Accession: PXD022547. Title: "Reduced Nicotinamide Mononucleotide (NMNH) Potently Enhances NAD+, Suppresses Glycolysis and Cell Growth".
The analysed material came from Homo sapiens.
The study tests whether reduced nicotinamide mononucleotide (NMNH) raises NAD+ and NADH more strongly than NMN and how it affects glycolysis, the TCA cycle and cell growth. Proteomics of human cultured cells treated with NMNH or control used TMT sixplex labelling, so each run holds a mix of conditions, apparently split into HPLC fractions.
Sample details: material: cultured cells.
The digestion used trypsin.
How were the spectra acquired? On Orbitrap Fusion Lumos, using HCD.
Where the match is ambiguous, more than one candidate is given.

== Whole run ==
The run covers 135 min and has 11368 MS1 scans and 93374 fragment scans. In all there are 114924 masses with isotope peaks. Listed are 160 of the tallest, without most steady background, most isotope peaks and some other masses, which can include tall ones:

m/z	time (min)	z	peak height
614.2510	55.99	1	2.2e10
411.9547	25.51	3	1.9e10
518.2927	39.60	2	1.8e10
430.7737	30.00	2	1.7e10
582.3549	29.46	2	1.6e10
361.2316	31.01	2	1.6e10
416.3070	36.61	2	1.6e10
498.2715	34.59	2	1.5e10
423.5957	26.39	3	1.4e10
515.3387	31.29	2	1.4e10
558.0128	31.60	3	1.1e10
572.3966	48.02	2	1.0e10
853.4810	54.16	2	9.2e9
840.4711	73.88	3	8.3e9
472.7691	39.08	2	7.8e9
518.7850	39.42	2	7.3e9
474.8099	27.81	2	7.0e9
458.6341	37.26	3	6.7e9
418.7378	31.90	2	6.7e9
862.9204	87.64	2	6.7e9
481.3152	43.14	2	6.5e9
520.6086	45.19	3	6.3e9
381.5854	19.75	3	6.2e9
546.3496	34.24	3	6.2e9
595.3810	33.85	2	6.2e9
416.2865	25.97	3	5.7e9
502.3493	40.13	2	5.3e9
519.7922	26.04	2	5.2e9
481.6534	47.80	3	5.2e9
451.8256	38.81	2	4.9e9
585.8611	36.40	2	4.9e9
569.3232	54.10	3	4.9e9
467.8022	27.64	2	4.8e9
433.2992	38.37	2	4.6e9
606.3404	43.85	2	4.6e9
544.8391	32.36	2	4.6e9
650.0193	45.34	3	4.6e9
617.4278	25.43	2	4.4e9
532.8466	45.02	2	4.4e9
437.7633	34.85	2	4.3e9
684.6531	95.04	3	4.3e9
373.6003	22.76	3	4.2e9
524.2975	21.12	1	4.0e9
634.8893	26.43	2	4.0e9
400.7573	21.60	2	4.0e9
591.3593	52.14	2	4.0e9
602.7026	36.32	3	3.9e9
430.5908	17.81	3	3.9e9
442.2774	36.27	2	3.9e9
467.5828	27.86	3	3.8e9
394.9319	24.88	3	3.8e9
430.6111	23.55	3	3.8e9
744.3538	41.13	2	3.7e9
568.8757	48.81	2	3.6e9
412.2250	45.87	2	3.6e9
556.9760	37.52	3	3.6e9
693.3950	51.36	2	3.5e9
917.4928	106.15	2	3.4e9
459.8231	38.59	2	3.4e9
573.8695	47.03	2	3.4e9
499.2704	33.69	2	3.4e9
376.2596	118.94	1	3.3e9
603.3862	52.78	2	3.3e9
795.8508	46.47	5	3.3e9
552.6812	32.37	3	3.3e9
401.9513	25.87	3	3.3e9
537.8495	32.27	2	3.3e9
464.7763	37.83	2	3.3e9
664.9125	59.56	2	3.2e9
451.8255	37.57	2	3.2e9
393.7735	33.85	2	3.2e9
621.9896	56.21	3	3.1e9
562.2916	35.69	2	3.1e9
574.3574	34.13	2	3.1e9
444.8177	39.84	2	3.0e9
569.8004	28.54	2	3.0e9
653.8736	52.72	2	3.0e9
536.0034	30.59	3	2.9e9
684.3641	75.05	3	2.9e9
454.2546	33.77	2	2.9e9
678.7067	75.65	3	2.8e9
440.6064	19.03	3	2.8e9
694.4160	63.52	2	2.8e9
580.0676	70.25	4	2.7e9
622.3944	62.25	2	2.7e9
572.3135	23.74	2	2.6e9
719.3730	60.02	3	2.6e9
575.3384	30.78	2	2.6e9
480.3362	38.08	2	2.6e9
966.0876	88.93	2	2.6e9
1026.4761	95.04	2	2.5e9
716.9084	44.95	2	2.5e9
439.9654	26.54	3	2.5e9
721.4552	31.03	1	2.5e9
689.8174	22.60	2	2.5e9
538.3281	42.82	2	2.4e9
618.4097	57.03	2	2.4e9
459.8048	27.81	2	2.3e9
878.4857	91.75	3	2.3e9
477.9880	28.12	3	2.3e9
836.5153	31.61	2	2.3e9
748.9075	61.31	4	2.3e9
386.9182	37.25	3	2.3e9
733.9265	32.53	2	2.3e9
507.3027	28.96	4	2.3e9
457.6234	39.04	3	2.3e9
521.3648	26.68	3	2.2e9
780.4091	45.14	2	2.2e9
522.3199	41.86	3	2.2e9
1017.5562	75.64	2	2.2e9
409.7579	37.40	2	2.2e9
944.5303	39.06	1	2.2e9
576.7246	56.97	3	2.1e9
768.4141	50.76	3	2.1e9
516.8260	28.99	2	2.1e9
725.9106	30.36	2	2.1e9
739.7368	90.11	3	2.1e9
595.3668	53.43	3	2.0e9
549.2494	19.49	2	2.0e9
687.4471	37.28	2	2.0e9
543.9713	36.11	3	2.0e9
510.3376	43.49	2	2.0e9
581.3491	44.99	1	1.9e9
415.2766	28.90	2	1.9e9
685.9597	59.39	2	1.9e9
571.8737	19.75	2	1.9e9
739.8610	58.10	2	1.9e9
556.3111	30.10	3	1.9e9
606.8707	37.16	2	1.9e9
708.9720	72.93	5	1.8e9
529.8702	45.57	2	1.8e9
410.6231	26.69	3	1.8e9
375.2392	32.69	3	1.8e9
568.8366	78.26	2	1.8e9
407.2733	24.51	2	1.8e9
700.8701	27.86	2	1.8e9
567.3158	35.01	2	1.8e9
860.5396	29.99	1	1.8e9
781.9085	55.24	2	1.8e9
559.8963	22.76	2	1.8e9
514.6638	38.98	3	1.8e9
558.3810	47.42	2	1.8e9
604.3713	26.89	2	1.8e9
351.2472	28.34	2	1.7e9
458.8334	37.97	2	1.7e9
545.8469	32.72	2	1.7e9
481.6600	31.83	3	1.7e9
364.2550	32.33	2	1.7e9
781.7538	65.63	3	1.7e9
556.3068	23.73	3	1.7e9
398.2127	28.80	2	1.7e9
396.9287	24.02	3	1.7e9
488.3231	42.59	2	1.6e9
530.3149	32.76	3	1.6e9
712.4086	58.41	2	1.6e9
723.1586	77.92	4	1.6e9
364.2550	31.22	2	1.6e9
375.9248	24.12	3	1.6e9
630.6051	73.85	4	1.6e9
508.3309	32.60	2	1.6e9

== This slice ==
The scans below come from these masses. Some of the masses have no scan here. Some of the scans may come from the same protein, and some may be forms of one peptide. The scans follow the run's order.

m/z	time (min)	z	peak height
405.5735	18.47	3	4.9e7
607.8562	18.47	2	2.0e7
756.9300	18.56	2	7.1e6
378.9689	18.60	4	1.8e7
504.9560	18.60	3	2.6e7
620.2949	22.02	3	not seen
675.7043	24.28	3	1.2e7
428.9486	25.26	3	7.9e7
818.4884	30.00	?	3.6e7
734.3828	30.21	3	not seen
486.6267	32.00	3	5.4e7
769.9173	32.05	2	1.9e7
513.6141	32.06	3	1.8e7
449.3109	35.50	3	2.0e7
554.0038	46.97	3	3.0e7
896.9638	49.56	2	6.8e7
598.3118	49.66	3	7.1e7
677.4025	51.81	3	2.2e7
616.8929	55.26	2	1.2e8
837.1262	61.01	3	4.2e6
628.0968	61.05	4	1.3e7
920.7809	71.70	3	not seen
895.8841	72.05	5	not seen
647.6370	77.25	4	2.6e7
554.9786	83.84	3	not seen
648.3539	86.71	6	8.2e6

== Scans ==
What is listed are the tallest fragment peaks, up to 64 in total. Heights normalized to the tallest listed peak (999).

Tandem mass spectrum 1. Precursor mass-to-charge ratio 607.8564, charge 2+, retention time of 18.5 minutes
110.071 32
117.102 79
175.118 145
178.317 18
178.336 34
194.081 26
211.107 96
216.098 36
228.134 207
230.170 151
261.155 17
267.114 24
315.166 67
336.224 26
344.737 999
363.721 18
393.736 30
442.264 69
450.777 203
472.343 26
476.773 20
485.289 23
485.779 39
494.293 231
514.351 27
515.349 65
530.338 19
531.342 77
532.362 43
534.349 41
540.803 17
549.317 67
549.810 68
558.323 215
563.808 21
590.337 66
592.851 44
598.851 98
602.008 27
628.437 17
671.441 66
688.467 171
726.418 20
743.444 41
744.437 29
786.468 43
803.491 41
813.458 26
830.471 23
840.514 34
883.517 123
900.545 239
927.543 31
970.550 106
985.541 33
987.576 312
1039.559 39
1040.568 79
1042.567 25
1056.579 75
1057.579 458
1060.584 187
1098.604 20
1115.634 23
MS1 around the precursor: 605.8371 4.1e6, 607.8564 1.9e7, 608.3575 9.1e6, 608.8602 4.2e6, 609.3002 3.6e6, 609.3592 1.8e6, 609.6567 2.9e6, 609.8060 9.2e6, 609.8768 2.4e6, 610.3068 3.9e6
Peak labels: 175.118 is y1 +R; 688.467 is y4 +GVK(tmt); 344.737 is y4++; 803.491 is y5 +D; 900.545 is y6 +P; 450.777 is y6++; 987.576 is y7 +S; 494.293 is y7++; 1115.634 is y8 +Q; 558.323 is y8++; 228.134 is b2 +VQ; 315.166 is b3 +S; 515.349 is y2-NH3; 671.441 is y4-NH3; 336.224 is y4-NH3++; 786.468 is y5-NH3; 393.736 is y5-NH3++; 883.517 is y6-NH3; 442.264 is y6-NH3++; 970.550 is y7-NH3; 485.289 is y7-H2O++; 485.779 is y7-NH3++; 1098.604 is y8-NH3; 549.317 is y8-H2O++; 549.810 is y8-NH3++; 211.107 is b2-NH3; 598.851 is precursor-H2O++; 216.098 is internal QS; 514.351 is internal GVK(tmt); 230.170 is cleaved tag
Peptide candidates:
1) VQSPDGVK(tmt)R, 99%
Source protein: Nuclear protein localization protein 4 homolog (NPLOC4, Q8TAT6)

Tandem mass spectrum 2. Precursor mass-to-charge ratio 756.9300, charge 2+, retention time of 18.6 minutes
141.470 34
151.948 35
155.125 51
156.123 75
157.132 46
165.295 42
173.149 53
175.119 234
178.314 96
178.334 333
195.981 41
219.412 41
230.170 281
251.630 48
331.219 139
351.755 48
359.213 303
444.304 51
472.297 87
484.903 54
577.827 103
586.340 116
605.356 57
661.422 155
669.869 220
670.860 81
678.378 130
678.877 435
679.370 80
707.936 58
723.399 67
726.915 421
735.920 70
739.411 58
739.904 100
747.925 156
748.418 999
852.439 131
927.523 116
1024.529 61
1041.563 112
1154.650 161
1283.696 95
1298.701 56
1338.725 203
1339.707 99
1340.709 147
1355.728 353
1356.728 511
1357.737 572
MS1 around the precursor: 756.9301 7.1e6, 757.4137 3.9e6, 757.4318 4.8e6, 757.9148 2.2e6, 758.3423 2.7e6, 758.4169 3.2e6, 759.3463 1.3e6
Peak labels: 175.119 is y1 +R; 661.422 is y3 +K(tmt)E; 927.523 is y5 +HE; 1041.563 is y6 +N; 1154.650 is y7 +L; 577.827 is y7++; 359.213 is b1 +(tmt)-E; 472.297 is b2 +L; 586.340 is b3 +N; 723.399 is b4 +H; 852.439 is b5 +E; 605.356 is b6++ +K(tmt); 669.869 is b7++ +E; 1024.529 is y6-NH3; 331.219 is a1; 444.304 is a2; 747.925 is precursor-H2O++; 748.418 is precursor-NH3++; 230.170 is cleaved tag
Peptide candidates:
1) (tmt)-ELNHEK(tmt)ER, 99%
Source protein: Tax1-binding protein 1 (TAX1BP1, Q86VP1)

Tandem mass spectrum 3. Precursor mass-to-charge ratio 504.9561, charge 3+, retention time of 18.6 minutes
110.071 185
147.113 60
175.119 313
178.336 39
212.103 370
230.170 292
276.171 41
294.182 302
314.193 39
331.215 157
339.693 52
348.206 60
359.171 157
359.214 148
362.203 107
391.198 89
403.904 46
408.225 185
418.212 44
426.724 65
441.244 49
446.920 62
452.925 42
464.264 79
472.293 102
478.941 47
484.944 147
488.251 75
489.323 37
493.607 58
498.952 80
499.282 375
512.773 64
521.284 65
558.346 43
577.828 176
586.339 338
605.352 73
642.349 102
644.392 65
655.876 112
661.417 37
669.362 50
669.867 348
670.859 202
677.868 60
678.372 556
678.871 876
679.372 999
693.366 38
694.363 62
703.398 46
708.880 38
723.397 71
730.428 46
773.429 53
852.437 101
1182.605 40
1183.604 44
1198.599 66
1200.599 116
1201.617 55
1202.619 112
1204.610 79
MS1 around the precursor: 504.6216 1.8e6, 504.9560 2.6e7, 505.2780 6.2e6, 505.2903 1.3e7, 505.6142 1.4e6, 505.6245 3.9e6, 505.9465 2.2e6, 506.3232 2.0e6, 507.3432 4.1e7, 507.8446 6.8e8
Same neutral mass as scan 2, at another charge and at about the same time. Shared peaks include scan 2's b3, b4, b5, b6++, b7++, y1, y3 and y7++.
Peak labels: 175.119 is y1 +R; 661.417 is y3 +K(tmt)E; 331.215 is y3++; 464.264 is y5++ +HE; 521.284 is y6++ +N; 577.828 is y7++ +L; 359.214 is b1 +(tmt)-E; 472.293 is b2 +L; 586.339 is b3 +N; 723.397 is b4 +H; 362.203 is b4++; 852.437 is b5 +E; 426.724 is b5++; 605.352 is b6++ +K(tmt); 669.867 is b7++ +E; 644.392 is y3-NH3; 773.429 is y4-NH3; 512.773 is y6-NH3++; 418.212 is b5-NH3++; 558.346 is a3; 498.952 is precursor-H2O+++; 499.282 is precursor-NH3+++; 110.071 is immonium H; 230.170 is cleaved tag
Peptide candidates:
1) (tmt)-ELNHEK(tmt)ER, 99%
Source protein: Tax1-binding protein 1 (TAX1BP1, Q86VP1)

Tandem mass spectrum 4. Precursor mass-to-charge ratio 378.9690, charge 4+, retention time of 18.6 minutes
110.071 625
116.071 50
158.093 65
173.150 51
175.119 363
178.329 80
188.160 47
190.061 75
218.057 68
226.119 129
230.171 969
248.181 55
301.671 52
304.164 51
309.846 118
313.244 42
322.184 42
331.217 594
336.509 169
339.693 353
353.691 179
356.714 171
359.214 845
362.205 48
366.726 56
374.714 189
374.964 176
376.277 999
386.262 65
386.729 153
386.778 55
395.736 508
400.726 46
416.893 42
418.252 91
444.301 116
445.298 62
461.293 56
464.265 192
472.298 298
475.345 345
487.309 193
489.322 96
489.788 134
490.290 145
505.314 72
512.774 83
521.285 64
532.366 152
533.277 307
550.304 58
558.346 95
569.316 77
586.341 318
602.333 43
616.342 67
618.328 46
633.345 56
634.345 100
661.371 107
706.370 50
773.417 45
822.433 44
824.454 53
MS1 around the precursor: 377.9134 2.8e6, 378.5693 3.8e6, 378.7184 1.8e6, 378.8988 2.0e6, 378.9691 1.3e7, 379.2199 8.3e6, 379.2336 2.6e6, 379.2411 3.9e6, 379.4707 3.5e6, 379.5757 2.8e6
Same neutral mass as scan 3, in a different charge state and at about the same time. The peaks in common include that scan's b1, b2, b3, b4++, y1, y3++, y5++ and y6++.
Peak labels: 175.119 is y1 +R; 304.164 is y2 +E; 331.217 is y3++ +K(tmt); 395.736 is y4++ +E; 464.265 is y5++ +H; 309.846 is y5+++; 521.285 is y6++ +N; 359.214 is b1 +(tmt)-E; 472.298 is b2 +L; 586.341 is b3 +N; 362.205 is b4++ +H; 158.093 is y1-NH3; 386.729 is y4-H2O++; 512.774 is y6-NH3++; 569.316 is b3-NH3; 706.370 is b4-NH3; 353.691 is b4-NH3++; 661.371 is b7-NH3++; 444.301 is a2; 558.346 is a3; 374.714 is precursor-NH3++++; 487.309 is internal EK(tmt); 110.071 is immonium H; 230.171 is cleaved tag; 374.964 is precursor-NH3++++ isotope
Peptide candidates:
1) (tmt)-ELNHEK(tmt)ER, 99%
Source protein: Tax1-binding protein 1 (TAX1BP1, Q86VP1)

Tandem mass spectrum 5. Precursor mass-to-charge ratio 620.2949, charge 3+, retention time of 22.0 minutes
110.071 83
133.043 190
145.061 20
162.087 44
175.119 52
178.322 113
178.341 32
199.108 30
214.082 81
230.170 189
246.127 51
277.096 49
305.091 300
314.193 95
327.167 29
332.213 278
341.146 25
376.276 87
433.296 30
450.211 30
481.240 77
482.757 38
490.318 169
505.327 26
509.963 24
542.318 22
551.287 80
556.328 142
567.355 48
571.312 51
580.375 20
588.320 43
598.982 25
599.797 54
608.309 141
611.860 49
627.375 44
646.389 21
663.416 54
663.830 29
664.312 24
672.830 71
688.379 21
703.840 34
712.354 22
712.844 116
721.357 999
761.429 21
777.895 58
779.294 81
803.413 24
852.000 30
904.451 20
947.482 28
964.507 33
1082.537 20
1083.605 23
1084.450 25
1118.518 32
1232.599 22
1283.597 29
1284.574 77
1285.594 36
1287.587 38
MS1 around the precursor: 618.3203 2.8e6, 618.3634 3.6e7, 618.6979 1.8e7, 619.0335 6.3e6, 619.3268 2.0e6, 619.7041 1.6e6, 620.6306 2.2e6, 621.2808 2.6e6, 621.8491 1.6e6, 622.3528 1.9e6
Peak labels: no assignments
Peptide candidates: no reliable match

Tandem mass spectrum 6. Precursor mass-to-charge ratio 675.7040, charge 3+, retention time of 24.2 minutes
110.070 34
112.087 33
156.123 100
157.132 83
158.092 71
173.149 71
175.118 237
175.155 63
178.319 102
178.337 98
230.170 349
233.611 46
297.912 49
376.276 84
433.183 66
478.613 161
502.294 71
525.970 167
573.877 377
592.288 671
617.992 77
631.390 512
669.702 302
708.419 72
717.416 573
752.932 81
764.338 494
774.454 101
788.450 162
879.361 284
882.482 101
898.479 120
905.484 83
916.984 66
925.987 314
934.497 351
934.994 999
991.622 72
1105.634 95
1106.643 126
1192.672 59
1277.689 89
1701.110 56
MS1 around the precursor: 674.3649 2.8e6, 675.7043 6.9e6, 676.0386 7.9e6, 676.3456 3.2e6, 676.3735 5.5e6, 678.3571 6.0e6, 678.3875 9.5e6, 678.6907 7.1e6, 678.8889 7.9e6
Peak labels: 175.118 is y1 +R; 592.288 is y6; 764.338 is y8 +GD; 879.361 is y9 +D; 573.877 is b4++; 631.390 is b5++ +D; 717.416 is b7++ +GD; 752.932 is b8++ +A; 788.450 is b9++ +A; 882.482 is b11++ +MG; 925.987 is b12++ +S; 158.092 is y1-NH3; 433.183 is y4-NH3; 916.984 is b12-H2O++; 669.702 is precursor-H2O+++; 112.087 is immonium R-NH3; 230.170 is cleaved tag
Peptide candidates:
1) (tmt)-SK(tmt)K(tmt)DDGDAAMGSR, 99%
Source protein: Enhancer of mRNA-decapping protein 4 (EDC4, Q6P2E9)

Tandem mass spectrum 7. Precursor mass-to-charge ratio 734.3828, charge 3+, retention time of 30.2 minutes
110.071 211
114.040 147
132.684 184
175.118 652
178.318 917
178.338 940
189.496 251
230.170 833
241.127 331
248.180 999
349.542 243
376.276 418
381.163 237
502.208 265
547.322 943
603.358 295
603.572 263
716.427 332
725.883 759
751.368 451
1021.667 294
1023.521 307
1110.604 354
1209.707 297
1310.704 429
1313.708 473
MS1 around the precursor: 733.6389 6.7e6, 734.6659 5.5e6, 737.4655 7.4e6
Peak labels: no assignments
Peptide candidates: unassigned

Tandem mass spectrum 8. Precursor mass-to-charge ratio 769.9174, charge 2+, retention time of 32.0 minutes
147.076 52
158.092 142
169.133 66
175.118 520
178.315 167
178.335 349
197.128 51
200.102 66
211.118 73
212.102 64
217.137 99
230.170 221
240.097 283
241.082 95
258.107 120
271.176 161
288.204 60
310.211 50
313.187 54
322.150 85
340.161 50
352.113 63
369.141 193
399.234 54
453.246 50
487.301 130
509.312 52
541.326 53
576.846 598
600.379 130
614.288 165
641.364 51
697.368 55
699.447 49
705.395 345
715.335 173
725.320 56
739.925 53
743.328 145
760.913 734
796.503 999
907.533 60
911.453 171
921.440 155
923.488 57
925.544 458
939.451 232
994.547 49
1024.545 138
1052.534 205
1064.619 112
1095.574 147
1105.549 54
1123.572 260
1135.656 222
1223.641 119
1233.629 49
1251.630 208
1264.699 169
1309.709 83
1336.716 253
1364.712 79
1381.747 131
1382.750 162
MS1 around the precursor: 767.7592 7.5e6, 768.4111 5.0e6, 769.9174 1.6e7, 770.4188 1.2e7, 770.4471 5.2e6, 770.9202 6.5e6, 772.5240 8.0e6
Peak labels: 175.118 is y1 +R; 288.204 is y2 +L; 487.301 is y4 +AQ; 600.379 is y5 +L; 699.447 is y6 +V; 796.503 is y7 +P; 925.544 is y8 +E; 541.326 is y9++ +R; 576.846 is y10++ +A; 641.364 is y11++ +E; 705.395 is y12++ +Q; 258.107 is b2 +EQ; 614.288 is b5 +EAR; 743.328 is b6 +E; 939.451 is b8 +PV; 1052.534 is b9 +L; 1123.572 is b10 +A; 1251.630 is b11 +Q; 1364.712 is b12 +L; 158.092 is y1-NH3; 271.176 is y2-NH3; 399.234 is y3-NH3; 907.533 is y8-H2O; 1064.619 is y9-NH3; 1135.656 is y10-NH3; 1264.699 is y11-NH3; 240.097 is b2-H2O; 241.082 is b2-NH3; 369.141 is b3-H2O; 725.320 is b6-H2O; 921.440 is b8-H2O; 1233.629 is b11-H2O; 715.335 is a6; 911.453 is a8; 1024.545 is a9; 1095.574 is a10; 1223.641 is a11; 1336.716 is a12; 760.913 is precursor-H2O++; 169.133 is internal PV-CO; 197.128 is internal PV; 200.102 is internal AQ; 310.211 is internal PVL; 313.187 is internal LAQ
Peptide candidates:
1) EQEAREPVLAQLR, 99%
Source protein: Enhancer of mRNA-decapping protein 4 (EDC4, Q6P2E9)

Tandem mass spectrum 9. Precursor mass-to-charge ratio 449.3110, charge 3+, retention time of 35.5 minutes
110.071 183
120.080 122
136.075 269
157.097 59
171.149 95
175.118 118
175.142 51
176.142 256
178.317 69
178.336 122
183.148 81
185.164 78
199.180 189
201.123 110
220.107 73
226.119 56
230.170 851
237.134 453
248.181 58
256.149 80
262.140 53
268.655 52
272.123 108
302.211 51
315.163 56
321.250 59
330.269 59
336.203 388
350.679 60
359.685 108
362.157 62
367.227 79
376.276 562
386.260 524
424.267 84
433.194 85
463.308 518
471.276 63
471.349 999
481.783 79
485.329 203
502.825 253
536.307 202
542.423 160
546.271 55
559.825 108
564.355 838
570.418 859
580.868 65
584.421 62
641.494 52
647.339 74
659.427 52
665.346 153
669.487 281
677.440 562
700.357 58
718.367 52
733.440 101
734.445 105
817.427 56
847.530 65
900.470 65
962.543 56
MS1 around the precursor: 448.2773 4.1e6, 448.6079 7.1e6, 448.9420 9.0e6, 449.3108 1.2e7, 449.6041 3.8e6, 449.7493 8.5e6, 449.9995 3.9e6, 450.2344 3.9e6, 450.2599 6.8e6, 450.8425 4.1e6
Peak labels: 376.276 is y1 +K(tmt); 463.308 is y2 +S; 564.355 is y3 +T; 677.440 is y4 +I; 471.349 is b2 +LK(tmt); 570.418 is b3 +V; 669.487 is b4 +V; 659.427 is y4-H2O; 542.423 is a3; 641.494 is a4; 230.170 is cleaved tag
Peptide candidates:
1) LK(tmt)VVITSK(tmt), 99%
Source protein: 1,4-alpha-glucan-branching enzyme (GBE1, Q04446)

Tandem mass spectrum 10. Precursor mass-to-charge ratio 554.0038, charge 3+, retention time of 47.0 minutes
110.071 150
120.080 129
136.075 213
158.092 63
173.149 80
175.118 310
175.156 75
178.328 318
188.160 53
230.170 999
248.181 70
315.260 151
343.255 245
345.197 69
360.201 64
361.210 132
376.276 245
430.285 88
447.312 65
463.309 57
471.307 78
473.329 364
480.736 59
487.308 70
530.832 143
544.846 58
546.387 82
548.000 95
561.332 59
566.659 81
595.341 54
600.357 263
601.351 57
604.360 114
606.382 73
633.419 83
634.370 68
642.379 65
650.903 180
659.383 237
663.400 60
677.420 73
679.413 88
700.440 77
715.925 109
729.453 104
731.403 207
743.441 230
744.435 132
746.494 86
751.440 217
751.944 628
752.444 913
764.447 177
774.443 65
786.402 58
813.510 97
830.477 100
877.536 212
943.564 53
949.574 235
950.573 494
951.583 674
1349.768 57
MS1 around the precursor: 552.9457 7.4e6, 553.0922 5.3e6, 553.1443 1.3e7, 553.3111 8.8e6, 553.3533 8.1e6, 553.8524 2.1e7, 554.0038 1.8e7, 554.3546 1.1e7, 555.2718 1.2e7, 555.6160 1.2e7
Peak labels: 175.118 is y1 +R; 360.201 is y3 +GQ; 530.832 is y7++; 595.341 is y8++ +E; 659.383 is y9++ +Q; 343.255 is b1 +(tmt)-L; 471.307 is b2 +Q; 600.357 is b3 +E; 731.403 is b4 +M; 830.477 is b5 +V; 943.564 is b6 +L; 650.903 is b7++ +K(tmt); 679.413 is b8++ +G; 743.441 is b9++ +Q; 158.092 is y1-NH3; 700.440 is y4-NH3; 813.510 is y5-NH3; 315.260 is a1; 548.000 is precursor-H2O+++; 230.170 is cleaved tag
Peptide candidates:
1) (tmt)-LQEMVLK(tmt)GQR, 99%
Source protein: Vacuolar protein sorting-associated protein 37B (VPS37B, Q9H9H4)

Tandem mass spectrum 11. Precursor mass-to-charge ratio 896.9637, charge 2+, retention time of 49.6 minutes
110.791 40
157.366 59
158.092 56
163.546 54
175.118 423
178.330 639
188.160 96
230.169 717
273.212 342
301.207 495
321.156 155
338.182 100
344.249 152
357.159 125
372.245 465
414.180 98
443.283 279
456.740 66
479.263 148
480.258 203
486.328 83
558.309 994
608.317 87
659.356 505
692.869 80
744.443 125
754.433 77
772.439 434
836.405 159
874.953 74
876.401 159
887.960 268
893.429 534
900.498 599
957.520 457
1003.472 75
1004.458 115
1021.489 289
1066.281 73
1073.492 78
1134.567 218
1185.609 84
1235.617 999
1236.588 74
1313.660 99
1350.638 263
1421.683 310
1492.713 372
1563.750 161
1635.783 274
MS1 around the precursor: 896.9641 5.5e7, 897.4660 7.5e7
Peak labels: 175.118 is y1 +R; 338.182 is y2 +Y; 480.258 is y4 +AA; 608.317 is y5 +Q; 836.405 is y7 +PM; 893.429 is y8 +G; 1021.489 is y9 +Q; 1134.567 is y10 +L; 1235.617 is y11 +T; 1350.638 is y12 +D; 1421.683 is y13 +A; 1492.713 is y14 +A; 301.207 is b1 +(tmt)-A; 372.245 is b2 +A; 443.283 is b3 +A; 558.309 is b4 +D; 659.356 is b5 +T; 772.439 is b6 +L; 900.498 is b7 +Q; 957.520 is b8 +G; 1185.609 is b10 +PM; 1313.660 is b11 +Q; 158.092 is y1-NH3; 321.156 is y2-NH3; 876.401 is y8-NH3; 1004.458 is y9-NH3; 754.433 is b6-H2O; 273.212 is a1; 344.249 is a2; 744.443 is a6; 887.960 is precursor-H2O++; 357.159 is internal PMQ; 414.180 is internal QGPM; 230.169 is cleaved tag
Peptide candidates:
1) (tmt)-AAADTLQGPMQAAYR, 99%
Source protein: Enhancer of mRNA-decapping protein 4 (EDC4, Q6P2E9)

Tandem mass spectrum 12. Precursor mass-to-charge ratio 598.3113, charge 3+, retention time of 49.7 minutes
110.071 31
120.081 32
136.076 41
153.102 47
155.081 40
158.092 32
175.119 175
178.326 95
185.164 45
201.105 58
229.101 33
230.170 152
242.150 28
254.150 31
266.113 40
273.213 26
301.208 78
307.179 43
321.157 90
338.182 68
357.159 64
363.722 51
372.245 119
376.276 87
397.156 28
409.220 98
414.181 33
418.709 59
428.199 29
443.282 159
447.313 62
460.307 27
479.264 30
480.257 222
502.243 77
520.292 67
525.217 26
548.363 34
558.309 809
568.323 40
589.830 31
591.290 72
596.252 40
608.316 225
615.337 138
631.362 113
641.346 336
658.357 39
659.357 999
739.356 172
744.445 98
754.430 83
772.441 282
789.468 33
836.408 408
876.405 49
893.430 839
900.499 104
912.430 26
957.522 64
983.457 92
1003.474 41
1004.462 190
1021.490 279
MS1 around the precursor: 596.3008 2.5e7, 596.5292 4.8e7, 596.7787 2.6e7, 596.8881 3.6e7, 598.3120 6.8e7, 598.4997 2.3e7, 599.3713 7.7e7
Same neutral mass as scan 11, in a different charge state and at about the same time. Shared peaks include scan 11's b8, y1, y2, y4, y5, y7, y8 and y9.
Peak labels: 175.119 is y1 +R; 338.182 is y2 +Y; 409.220 is y3 +A; 480.257 is y4 +A; 608.316 is y5 +Q; 739.356 is y6 +M; 836.408 is y7 +P; 418.709 is y7++; 893.430 is y8 +G; 1021.490 is y9 +Q; 301.208 is b1 +(tmt)-A; 372.245 is b2 +A; 443.282 is b3 +A; 558.309 is b4 +D; 659.357 is b5 +T; 772.441 is b6 +L; 900.499 is b7 +Q; 957.522 is b8 +G; 158.092 is y1-NH3; 321.157 is y2-NH3; 591.290 is y5-NH3; 876.405 is y8-NH3; 1004.462 is y9-NH3; 641.346 is b5-H2O; 754.430 is b6-H2O; 273.213 is a1; 631.362 is a5; 744.445 is a6; 155.081 is internal GP; 201.105 is internal PM-CO; 229.101 is internal PM; 242.150 is internal LQ; 357.159 is internal PMQ; 414.181 is internal QGPM; 428.199 is internal PMQA; 136.076 is immonium Y; 230.170 is cleaved tag
Peptide candidates:
1) (tmt)-AAADTLQGPMQAAYR, 99%
Source protein: Enhancer of mRNA-decapping protein 4 (EDC4, Q6P2E9)

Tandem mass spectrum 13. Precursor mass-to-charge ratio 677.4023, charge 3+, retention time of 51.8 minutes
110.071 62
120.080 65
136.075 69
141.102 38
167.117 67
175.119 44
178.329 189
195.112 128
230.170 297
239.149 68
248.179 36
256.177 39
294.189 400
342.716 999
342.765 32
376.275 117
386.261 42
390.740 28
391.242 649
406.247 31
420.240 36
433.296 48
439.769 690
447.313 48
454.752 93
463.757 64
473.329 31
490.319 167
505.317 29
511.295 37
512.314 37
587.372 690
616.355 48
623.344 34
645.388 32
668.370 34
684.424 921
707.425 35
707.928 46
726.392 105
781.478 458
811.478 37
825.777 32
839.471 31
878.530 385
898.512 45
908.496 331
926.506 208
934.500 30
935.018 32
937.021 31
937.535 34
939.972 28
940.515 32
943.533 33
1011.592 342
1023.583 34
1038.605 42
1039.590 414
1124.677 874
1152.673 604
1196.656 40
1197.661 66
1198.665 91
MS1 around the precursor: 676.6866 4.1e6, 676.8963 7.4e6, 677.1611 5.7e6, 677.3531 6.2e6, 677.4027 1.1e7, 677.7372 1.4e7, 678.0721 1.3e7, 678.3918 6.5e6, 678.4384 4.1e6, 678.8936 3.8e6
Peak labels: 376.275 is y1 +K(tmt); 433.296 is y2 +G; 490.319 is y3 +G; 587.372 is y4 +P; 294.189 is y4++; 684.424 is y5 +P; 342.716 is y5++; 781.478 is y6 +P; 391.242 is y6++; 878.530 is y7 +P; 439.769 is y7++; 256.177 is b2 +VR; 511.295 is b5 +PAS; 726.392 is b8 +TGG; 839.471 is b9 +L; 420.240 is b9++; 926.506 is b10 +S; 463.757 is b10++; 1039.590 is b11 +L; 1152.673 is b12 +L; 239.149 is b2-NH3; 120.080 is b2-NH3++; 908.496 is b10-H2O; 454.752 is b10-H2O++; 811.478 is a9; 898.512 is a10; 1011.592 is a11; 1124.677 is a12; 167.117 is internal PP-CO; 195.112 is internal PP; 230.170 is cleaved tag
Peptide candidates:
1) VRPASTGGLSLLPPPPGGK(tmt), 99%
Source protein: Adaptin ear-binding coat-associated protein 2 (NECAP2, Q9NVZ3)

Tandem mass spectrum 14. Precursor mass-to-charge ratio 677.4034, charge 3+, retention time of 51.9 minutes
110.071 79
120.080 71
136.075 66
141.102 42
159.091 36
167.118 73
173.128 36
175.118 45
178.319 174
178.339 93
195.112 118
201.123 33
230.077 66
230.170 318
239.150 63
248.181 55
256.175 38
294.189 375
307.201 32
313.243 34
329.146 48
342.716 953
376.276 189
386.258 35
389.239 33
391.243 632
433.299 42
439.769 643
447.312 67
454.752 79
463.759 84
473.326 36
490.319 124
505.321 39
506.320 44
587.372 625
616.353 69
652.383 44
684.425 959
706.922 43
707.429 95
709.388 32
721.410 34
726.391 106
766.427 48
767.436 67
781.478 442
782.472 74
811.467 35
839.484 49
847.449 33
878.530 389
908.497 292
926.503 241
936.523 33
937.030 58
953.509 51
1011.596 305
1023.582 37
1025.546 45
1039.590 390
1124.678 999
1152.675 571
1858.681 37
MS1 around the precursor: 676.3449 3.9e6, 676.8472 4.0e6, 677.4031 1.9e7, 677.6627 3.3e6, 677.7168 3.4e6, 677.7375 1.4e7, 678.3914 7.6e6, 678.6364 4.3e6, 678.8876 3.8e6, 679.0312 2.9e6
Same precursor as scan 13 and at about the same time. Shared peaks include scan 13's y4, y4++, y5, y5++, y6, y6++, y7 and y7++.
Peak labels: 376.276 is y1 +K(tmt); 433.299 is y2 +G; 490.319 is y3 +G; 587.372 is y4 +P; 294.189 is y4++; 684.425 is y5 +P; 342.716 is y5++; 781.478 is y6 +P; 391.243 is y6++; 878.530 is y7 +P; 439.769 is y7++; 256.175 is b2 +VR; 726.391 is b8; 926.503 is b10 +LS; 463.759 is b10++; 1039.590 is b11 +L; 1152.675 is b12 +L; 239.150 is b2-NH3; 120.080 is b2-NH3++; 908.497 is b10-H2O; 454.752 is b10-H2O++; 1011.596 is a11; 1124.678 is a12; 167.118 is internal PP-CO; 173.128 is internal LS-CO; 195.112 is internal PP; 201.123 is internal LS; 230.170 is cleaved tag
Peptide candidates:
1) VRPASTGGLSLLPPPPGGK(tmt), 99%
Source protein: Adaptin ear-binding coat-associated protein 2 (NECAP2, Q9NVZ3)

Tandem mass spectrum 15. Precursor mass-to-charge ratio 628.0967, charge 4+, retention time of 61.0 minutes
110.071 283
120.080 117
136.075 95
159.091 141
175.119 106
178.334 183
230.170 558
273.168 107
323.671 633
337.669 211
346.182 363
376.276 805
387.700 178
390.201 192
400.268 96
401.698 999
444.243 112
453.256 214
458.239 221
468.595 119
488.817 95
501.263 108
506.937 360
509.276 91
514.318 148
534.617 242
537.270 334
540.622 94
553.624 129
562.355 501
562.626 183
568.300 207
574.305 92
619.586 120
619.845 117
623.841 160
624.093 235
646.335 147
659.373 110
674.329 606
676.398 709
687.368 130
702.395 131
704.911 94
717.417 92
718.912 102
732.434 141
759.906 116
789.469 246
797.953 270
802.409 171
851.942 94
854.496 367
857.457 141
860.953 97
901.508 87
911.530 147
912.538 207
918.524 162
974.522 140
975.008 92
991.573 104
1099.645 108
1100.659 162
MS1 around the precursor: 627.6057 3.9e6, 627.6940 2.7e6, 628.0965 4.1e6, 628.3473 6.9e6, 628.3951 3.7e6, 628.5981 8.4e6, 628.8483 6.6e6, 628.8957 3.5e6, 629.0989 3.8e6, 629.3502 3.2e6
Peak labels: 376.276 is y1 +K(tmt); 562.355 is y2 +W; 676.398 is y3 +N; 991.573 is y6 +TTL; 732.434 is y8++ +K(tmt)D; 797.953 is y9++ +M; 854.496 is y10++ +L; 918.524 is y11++ +Q; 390.201 is b1 +(tmt)-C(cam); 537.270 is b2 +F; 674.329 is b3 +H; 337.669 is b3++; 401.698 is b4++ +Q; 458.239 is b5++ +L; 702.395 is b7++ +MK(tmt); 468.595 is b7+++; 759.906 is b8++ +D; 506.937 is b8+++; 540.622 is b9+++ +T; 860.953 is b10++ +T; 574.305 is b10+++; 974.522 is b12++ +LN; 273.168 is y2-NH3++; 659.373 is y3-NH3; 851.942 is b10-H2O++; 509.276 is a2; 646.335 is a3; 623.841 is precursor-NH3++++; 717.417 is internal LMK(tmt)D; 110.071 is immonium H; 120.080 is immonium F; 159.091 is immonium W; 230.170 is cleaved tag; 624.093 is precursor-NH3++++ isotope
Peptide candidates:
1) (tmt)-C(cam)FHQLMK(tmt)DTTLNWK(tmt), 99%
Source protein: Thymidylate kinase (DTYMK, P23919)

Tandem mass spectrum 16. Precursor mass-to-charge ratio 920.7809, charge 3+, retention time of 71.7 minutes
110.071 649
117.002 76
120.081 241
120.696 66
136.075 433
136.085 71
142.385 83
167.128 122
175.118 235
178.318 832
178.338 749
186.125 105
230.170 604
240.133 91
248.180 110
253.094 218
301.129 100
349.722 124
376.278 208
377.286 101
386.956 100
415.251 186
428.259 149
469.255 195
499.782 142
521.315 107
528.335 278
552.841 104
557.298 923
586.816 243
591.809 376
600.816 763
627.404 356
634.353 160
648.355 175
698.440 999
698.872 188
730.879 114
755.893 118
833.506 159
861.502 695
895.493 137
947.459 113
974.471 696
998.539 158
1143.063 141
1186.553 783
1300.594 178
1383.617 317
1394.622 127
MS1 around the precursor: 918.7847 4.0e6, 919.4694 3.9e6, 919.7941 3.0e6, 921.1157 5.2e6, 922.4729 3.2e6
Peak labels: 175.118 is y1 +R; 469.255 is y3 +FF; 974.471 is y7; 1186.553 is y9 +PD; 1300.594 is y10 +N; 415.251 is b2 +(tmt)-AN; 528.335 is b3 +I; 627.404 is b4 +V; 698.440 is b5 +A; 861.502 is b6 +Y; 499.782 is b7++ +H; 557.298 is b8++ +D; 600.816 is b9++ +S; 730.879 is b11++ +IM(ox); 591.809 is b9-H2O++; 648.355 is b10-H2O++; 833.506 is a6; 253.094 is internal HD; 301.129 is internal YH; 110.071 is immonium H; 120.081 is immonium F; 136.075 is immonium Y; 230.170 is cleaved tag
Peptide candidates:
1) (tmt)-ANIVAYHDSIM(ox)NPDYNVEFFR, 99%
Source protein: SUMO-activating enzyme subunit 2 (UBA2, Q9UBT2)

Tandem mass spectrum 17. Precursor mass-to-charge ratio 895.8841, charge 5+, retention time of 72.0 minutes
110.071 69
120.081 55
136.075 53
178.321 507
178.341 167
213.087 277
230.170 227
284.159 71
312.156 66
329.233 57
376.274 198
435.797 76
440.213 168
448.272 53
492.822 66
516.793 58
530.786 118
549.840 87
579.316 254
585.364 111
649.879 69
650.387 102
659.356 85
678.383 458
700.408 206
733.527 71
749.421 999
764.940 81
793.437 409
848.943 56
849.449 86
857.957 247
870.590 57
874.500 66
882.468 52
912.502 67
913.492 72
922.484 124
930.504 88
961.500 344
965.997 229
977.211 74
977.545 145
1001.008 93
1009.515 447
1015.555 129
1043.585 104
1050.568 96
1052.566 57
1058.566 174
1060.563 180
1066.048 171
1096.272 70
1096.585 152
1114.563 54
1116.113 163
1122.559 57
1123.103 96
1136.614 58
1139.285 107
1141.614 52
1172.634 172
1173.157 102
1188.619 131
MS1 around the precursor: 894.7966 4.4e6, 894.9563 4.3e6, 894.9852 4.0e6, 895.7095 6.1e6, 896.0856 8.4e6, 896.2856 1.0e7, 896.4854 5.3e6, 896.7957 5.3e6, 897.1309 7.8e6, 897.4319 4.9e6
Peak labels: 376.274 is y1 +K(tmt); 733.527 is y2 +K(tmt); 870.590 is y3 +H; 435.797 is y3++; 492.822 is y4++ +N; 549.840 is y5++ +N; 585.364 is y6++ +A; 649.879 is y7++ +E; 700.408 is y8++ +T; 764.940 is y9++ +E; 793.437 is y10++ +G; 857.957 is y11++ +E; 922.484 is y12++ +E; 965.997 is y13++ +S; 1009.515 is y14++ +S; 1066.048 is y15++ +I; 977.211 is y21+++; 1015.555 is y22+++ +D; 1058.566 is y23+++ +E; 1096.272 is y24+++ +I; 448.272 is b2 +(tmt)-FA; 579.316 is b3 +M; 678.383 is b4 +V; 749.421 is b5 +A; 961.500 is b7 +PD; 1060.563 is b8 +V; 1188.619 is b9 +Q; 1116.113 is b17++; 1172.634 is b18++ +L; 848.943 is y11-H2O++; 849.449 is y11-NH3++; 913.492 is y12-H2O++; 1001.008 is y14-NH3++; 1050.568 is b16-H2O++; 650.387 is a4; 213.087 is internal PD; 312.156 is internal PDV; 440.213 is internal PDVQ; 659.356 is internal EDGK(tmt); 110.071 is immonium H; 120.081 is immonium F; 230.170 is cleaved tag; 977.545 is y21+++ isotope
Peptide candidates:
1) (tmt)-FAMVAPDVQIEDGK(tmt)GTILISSEEGETEANNHK(tmt)K(tmt) with an M+1 precursor, 99%
Source protein: SUMO-activating enzyme subunit 2 (UBA2, Q9UBT2)

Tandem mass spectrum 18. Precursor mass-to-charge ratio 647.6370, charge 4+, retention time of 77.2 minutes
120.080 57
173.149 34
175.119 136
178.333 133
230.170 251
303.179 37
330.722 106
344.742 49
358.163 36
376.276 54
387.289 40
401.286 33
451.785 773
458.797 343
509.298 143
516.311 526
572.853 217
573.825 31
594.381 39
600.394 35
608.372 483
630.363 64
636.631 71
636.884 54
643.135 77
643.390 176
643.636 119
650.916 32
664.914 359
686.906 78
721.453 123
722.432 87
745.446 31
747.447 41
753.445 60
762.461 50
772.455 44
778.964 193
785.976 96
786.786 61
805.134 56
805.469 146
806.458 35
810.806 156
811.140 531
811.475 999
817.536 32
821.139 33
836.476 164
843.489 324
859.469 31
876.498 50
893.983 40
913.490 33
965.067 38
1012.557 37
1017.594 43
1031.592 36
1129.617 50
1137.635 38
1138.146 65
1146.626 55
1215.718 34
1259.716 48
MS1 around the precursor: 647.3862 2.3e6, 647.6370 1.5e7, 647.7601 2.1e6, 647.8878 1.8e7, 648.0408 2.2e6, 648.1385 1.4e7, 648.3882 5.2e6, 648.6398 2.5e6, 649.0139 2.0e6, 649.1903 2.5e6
Peak labels: 175.119 is y1 +R; 303.179 is y2 +Q; 330.722 is y3++ +K(tmt); 451.785 is y5++ +LE; 1017.594 is y6 +D; 509.298 is y6++; 1146.626 is y7 +E; 573.825 is y7++; 1259.716 is y8 +L; 630.363 is y8++; 686.906 is y9++ +L; 722.432 is y10++ +A; 778.964 is y11++ +L; 836.476 is y12++ +D; 893.983 is y13++ +D; 344.742 is b2++ +(tmt)-TK(tmt); 401.286 is b3++ +L; 458.797 is b4++ +D; 516.311 is b5++ +D; 572.853 is b6++ +L; 1215.718 is b7 +A; 608.372 is b7++; 664.914 is b8++ +L; 721.453 is b9++ +L; 785.976 is b10++ +E; 843.489 is b11++ +D; 762.461 is b14+++ +LEK(tmt); 805.134 is b15+++ +Q; 772.455 is y4-NH3; 1129.617 is y7-NH3; 643.135 is precursor-H2O++++; 643.390 is precursor-NH3++++; 358.163 is internal LED; 600.394 is internal LEK(tmt); 230.170 is cleaved tag; 643.636 is precursor-NH3++++ isotope; 805.469 is b15+++ isotope
Peptide candidates:
1) (tmt)-TK(tmt)LDDLALLEDLEK(tmt)QR, 99%
Source protein: Serine/threonine-protein kinase PRP4 homolog (PRP4K, Q13523)

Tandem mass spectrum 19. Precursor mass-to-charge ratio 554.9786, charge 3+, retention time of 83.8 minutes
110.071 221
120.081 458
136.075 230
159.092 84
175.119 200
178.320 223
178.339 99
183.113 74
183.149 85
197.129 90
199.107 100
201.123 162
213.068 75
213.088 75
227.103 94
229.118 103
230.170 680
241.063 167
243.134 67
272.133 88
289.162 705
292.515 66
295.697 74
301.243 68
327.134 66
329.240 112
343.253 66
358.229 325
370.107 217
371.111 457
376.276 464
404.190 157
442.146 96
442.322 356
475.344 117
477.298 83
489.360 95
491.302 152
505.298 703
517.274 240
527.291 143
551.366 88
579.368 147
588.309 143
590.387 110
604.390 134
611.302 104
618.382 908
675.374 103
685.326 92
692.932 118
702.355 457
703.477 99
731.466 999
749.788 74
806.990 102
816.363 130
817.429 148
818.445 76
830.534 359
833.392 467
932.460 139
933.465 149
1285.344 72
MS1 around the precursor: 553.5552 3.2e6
Peak labels: 175.119 is y1 +R; 289.162 is y2 +N; 404.190 is y3 +D; 517.274 is y4 +L; 588.309 is y5 +A; 702.355 is y6 +N; 833.392 is y7 +M; 932.460 is y8 +V; 358.229 is b1 +(tmt)-Q; 505.298 is b2 +F; 618.382 is b3 +I; 731.466 is b4 +L; 830.534 is b5 +V; 272.133 is y2-NH3; 685.326 is y6-NH3; 816.363 is y7-NH3; 477.298 is a2; 590.387 is a3; 201.123 is internal LD-CO; 229.118 is internal LD; 120.081 is immonium F; 230.170 is cleaved tag; 933.465 is y8 isotope
Peptide candidates:
1) (tmt)-QFILVMNALDNR, 99%
Source protein: SUMO-activating enzyme subunit 2 (UBA2, Q9UBT2)

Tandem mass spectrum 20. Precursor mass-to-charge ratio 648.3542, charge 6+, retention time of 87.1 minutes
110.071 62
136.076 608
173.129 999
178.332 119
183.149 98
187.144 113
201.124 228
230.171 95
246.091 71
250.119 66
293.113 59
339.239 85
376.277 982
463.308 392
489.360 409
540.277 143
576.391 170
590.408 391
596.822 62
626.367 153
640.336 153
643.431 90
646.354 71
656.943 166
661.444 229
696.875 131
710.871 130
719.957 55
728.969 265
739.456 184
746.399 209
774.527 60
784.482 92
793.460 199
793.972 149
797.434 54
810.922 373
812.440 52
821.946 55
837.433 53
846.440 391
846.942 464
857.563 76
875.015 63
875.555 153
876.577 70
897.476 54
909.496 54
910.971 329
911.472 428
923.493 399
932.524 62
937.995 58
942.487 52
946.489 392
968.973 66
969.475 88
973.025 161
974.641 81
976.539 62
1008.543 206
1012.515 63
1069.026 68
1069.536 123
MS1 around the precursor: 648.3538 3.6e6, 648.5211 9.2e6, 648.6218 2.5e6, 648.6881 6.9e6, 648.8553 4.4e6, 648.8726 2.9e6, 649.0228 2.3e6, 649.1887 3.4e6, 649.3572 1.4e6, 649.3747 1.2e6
Peak labels: 376.277 is y1 +K(tmt); 489.360 is y2 +L; 590.408 is y3 +T; 661.444 is y4 +A; 774.527 is y5 +L; 696.875 is y10++; 643.431 is y4-H2O; 110.071 is immonium H; 136.076 is immonium Y; 230.171 is cleaved tag
Peptide candidates:
1) (tmt)-MLRDQSAVVVQGLPEGVAFQHPENYDLATLK(tmt) with an M+1 precursor, 60%
2) something unlisted, 40%
Source protein: General transcription factor II-I repeat domain-containing protein 2A (GTF2IRD2, Q86UP8) (or a close relative), if the peptide is right

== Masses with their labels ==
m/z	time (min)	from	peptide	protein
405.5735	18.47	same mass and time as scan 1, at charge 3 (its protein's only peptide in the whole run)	VQSPDGVK(tmt)R	NPLOC4 (rests on one peptide)
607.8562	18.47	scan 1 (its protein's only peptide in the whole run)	VQSPDGVK(tmt)R	NPLOC4 (rests on one peptide)
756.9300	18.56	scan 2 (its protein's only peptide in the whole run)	(tmt)-ELNHEK(tmt)ER	TAX1BP1 (rests on one peptide)
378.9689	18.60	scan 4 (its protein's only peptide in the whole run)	(tmt)-ELNHEK(tmt)ER	TAX1BP1 (rests on one peptide)
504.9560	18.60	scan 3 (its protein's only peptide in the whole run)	(tmt)-ELNHEK(tmt)ER	TAX1BP1 (rests on one peptide)
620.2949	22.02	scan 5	not assigned	-
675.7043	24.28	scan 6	(tmt)-SK(tmt)K(tmt)DDGDAAMGSR	EDC4
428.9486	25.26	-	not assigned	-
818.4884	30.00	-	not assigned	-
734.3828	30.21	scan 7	not assigned	-
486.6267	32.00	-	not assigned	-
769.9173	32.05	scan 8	EQEAREPVLAQLR	EDC4
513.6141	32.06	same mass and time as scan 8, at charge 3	EQEAREPVLAQLR	EDC4
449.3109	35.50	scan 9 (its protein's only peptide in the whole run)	LK(tmt)VVITSK(tmt)	GBE1 (rests on one peptide)
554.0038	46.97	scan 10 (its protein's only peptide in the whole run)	(tmt)-LQEMVLK(tmt)GQR	VPS37B (rests on one peptide)
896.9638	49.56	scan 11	(tmt)-AAADTLQGPMQAAYR	EDC4
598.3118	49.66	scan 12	(tmt)-AAADTLQGPMQAAYR	EDC4
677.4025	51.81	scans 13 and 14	VRPASTGGLSLLPPPPGGK(tmt)	NECAP2
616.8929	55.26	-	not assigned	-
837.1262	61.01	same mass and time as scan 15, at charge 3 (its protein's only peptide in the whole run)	(tmt)-C(cam)FHQLMK(tmt)DTTLNWK(tmt)	DTYMK (rests on one peptide)
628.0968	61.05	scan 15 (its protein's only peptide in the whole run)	(tmt)-C(cam)FHQLMK(tmt)DTTLNWK(tmt)	DTYMK (rests on one peptide)
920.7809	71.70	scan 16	(tmt)-ANIVAYHDSIM(ox)NPDYNVEFFR	UBA2
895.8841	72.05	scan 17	(tmt)-FAMVAPDVQIEDGK(tmt)GTILISSEEGETEANNHK(tmt)K(tmt) with an M+1 precursor	UBA2
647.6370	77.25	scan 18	(tmt)-TK(tmt)LDDLALLEDLEK(tmt)QR	PRP4K
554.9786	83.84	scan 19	(tmt)-QFILVMNALDNR	UBA2
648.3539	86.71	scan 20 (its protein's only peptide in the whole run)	(tmt)-MLRDQSAVVVQGLPEGVAFQHPENYDLATLK(tmt) with an M+1 precursor (uncertain)	GTF2IRD2 (or a close relative), if the peptide is right (rests on one peptide)

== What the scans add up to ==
- Scans 6, 8, 11 and 12: 3 peptides of Enhancer of mRNA-decapping protein 4 (EDC4, Q6P2E9). These scans cover residues 925-937, 1101-1115 and 1163-1175 of its 1401 residues.
- Scans 16, 17 and 19: 3 peptides of SUMO-activating enzyme subunit 2 (UBA2, Q9UBT2). These scans cover residues 87-119 and 473-505 of its 640 residues.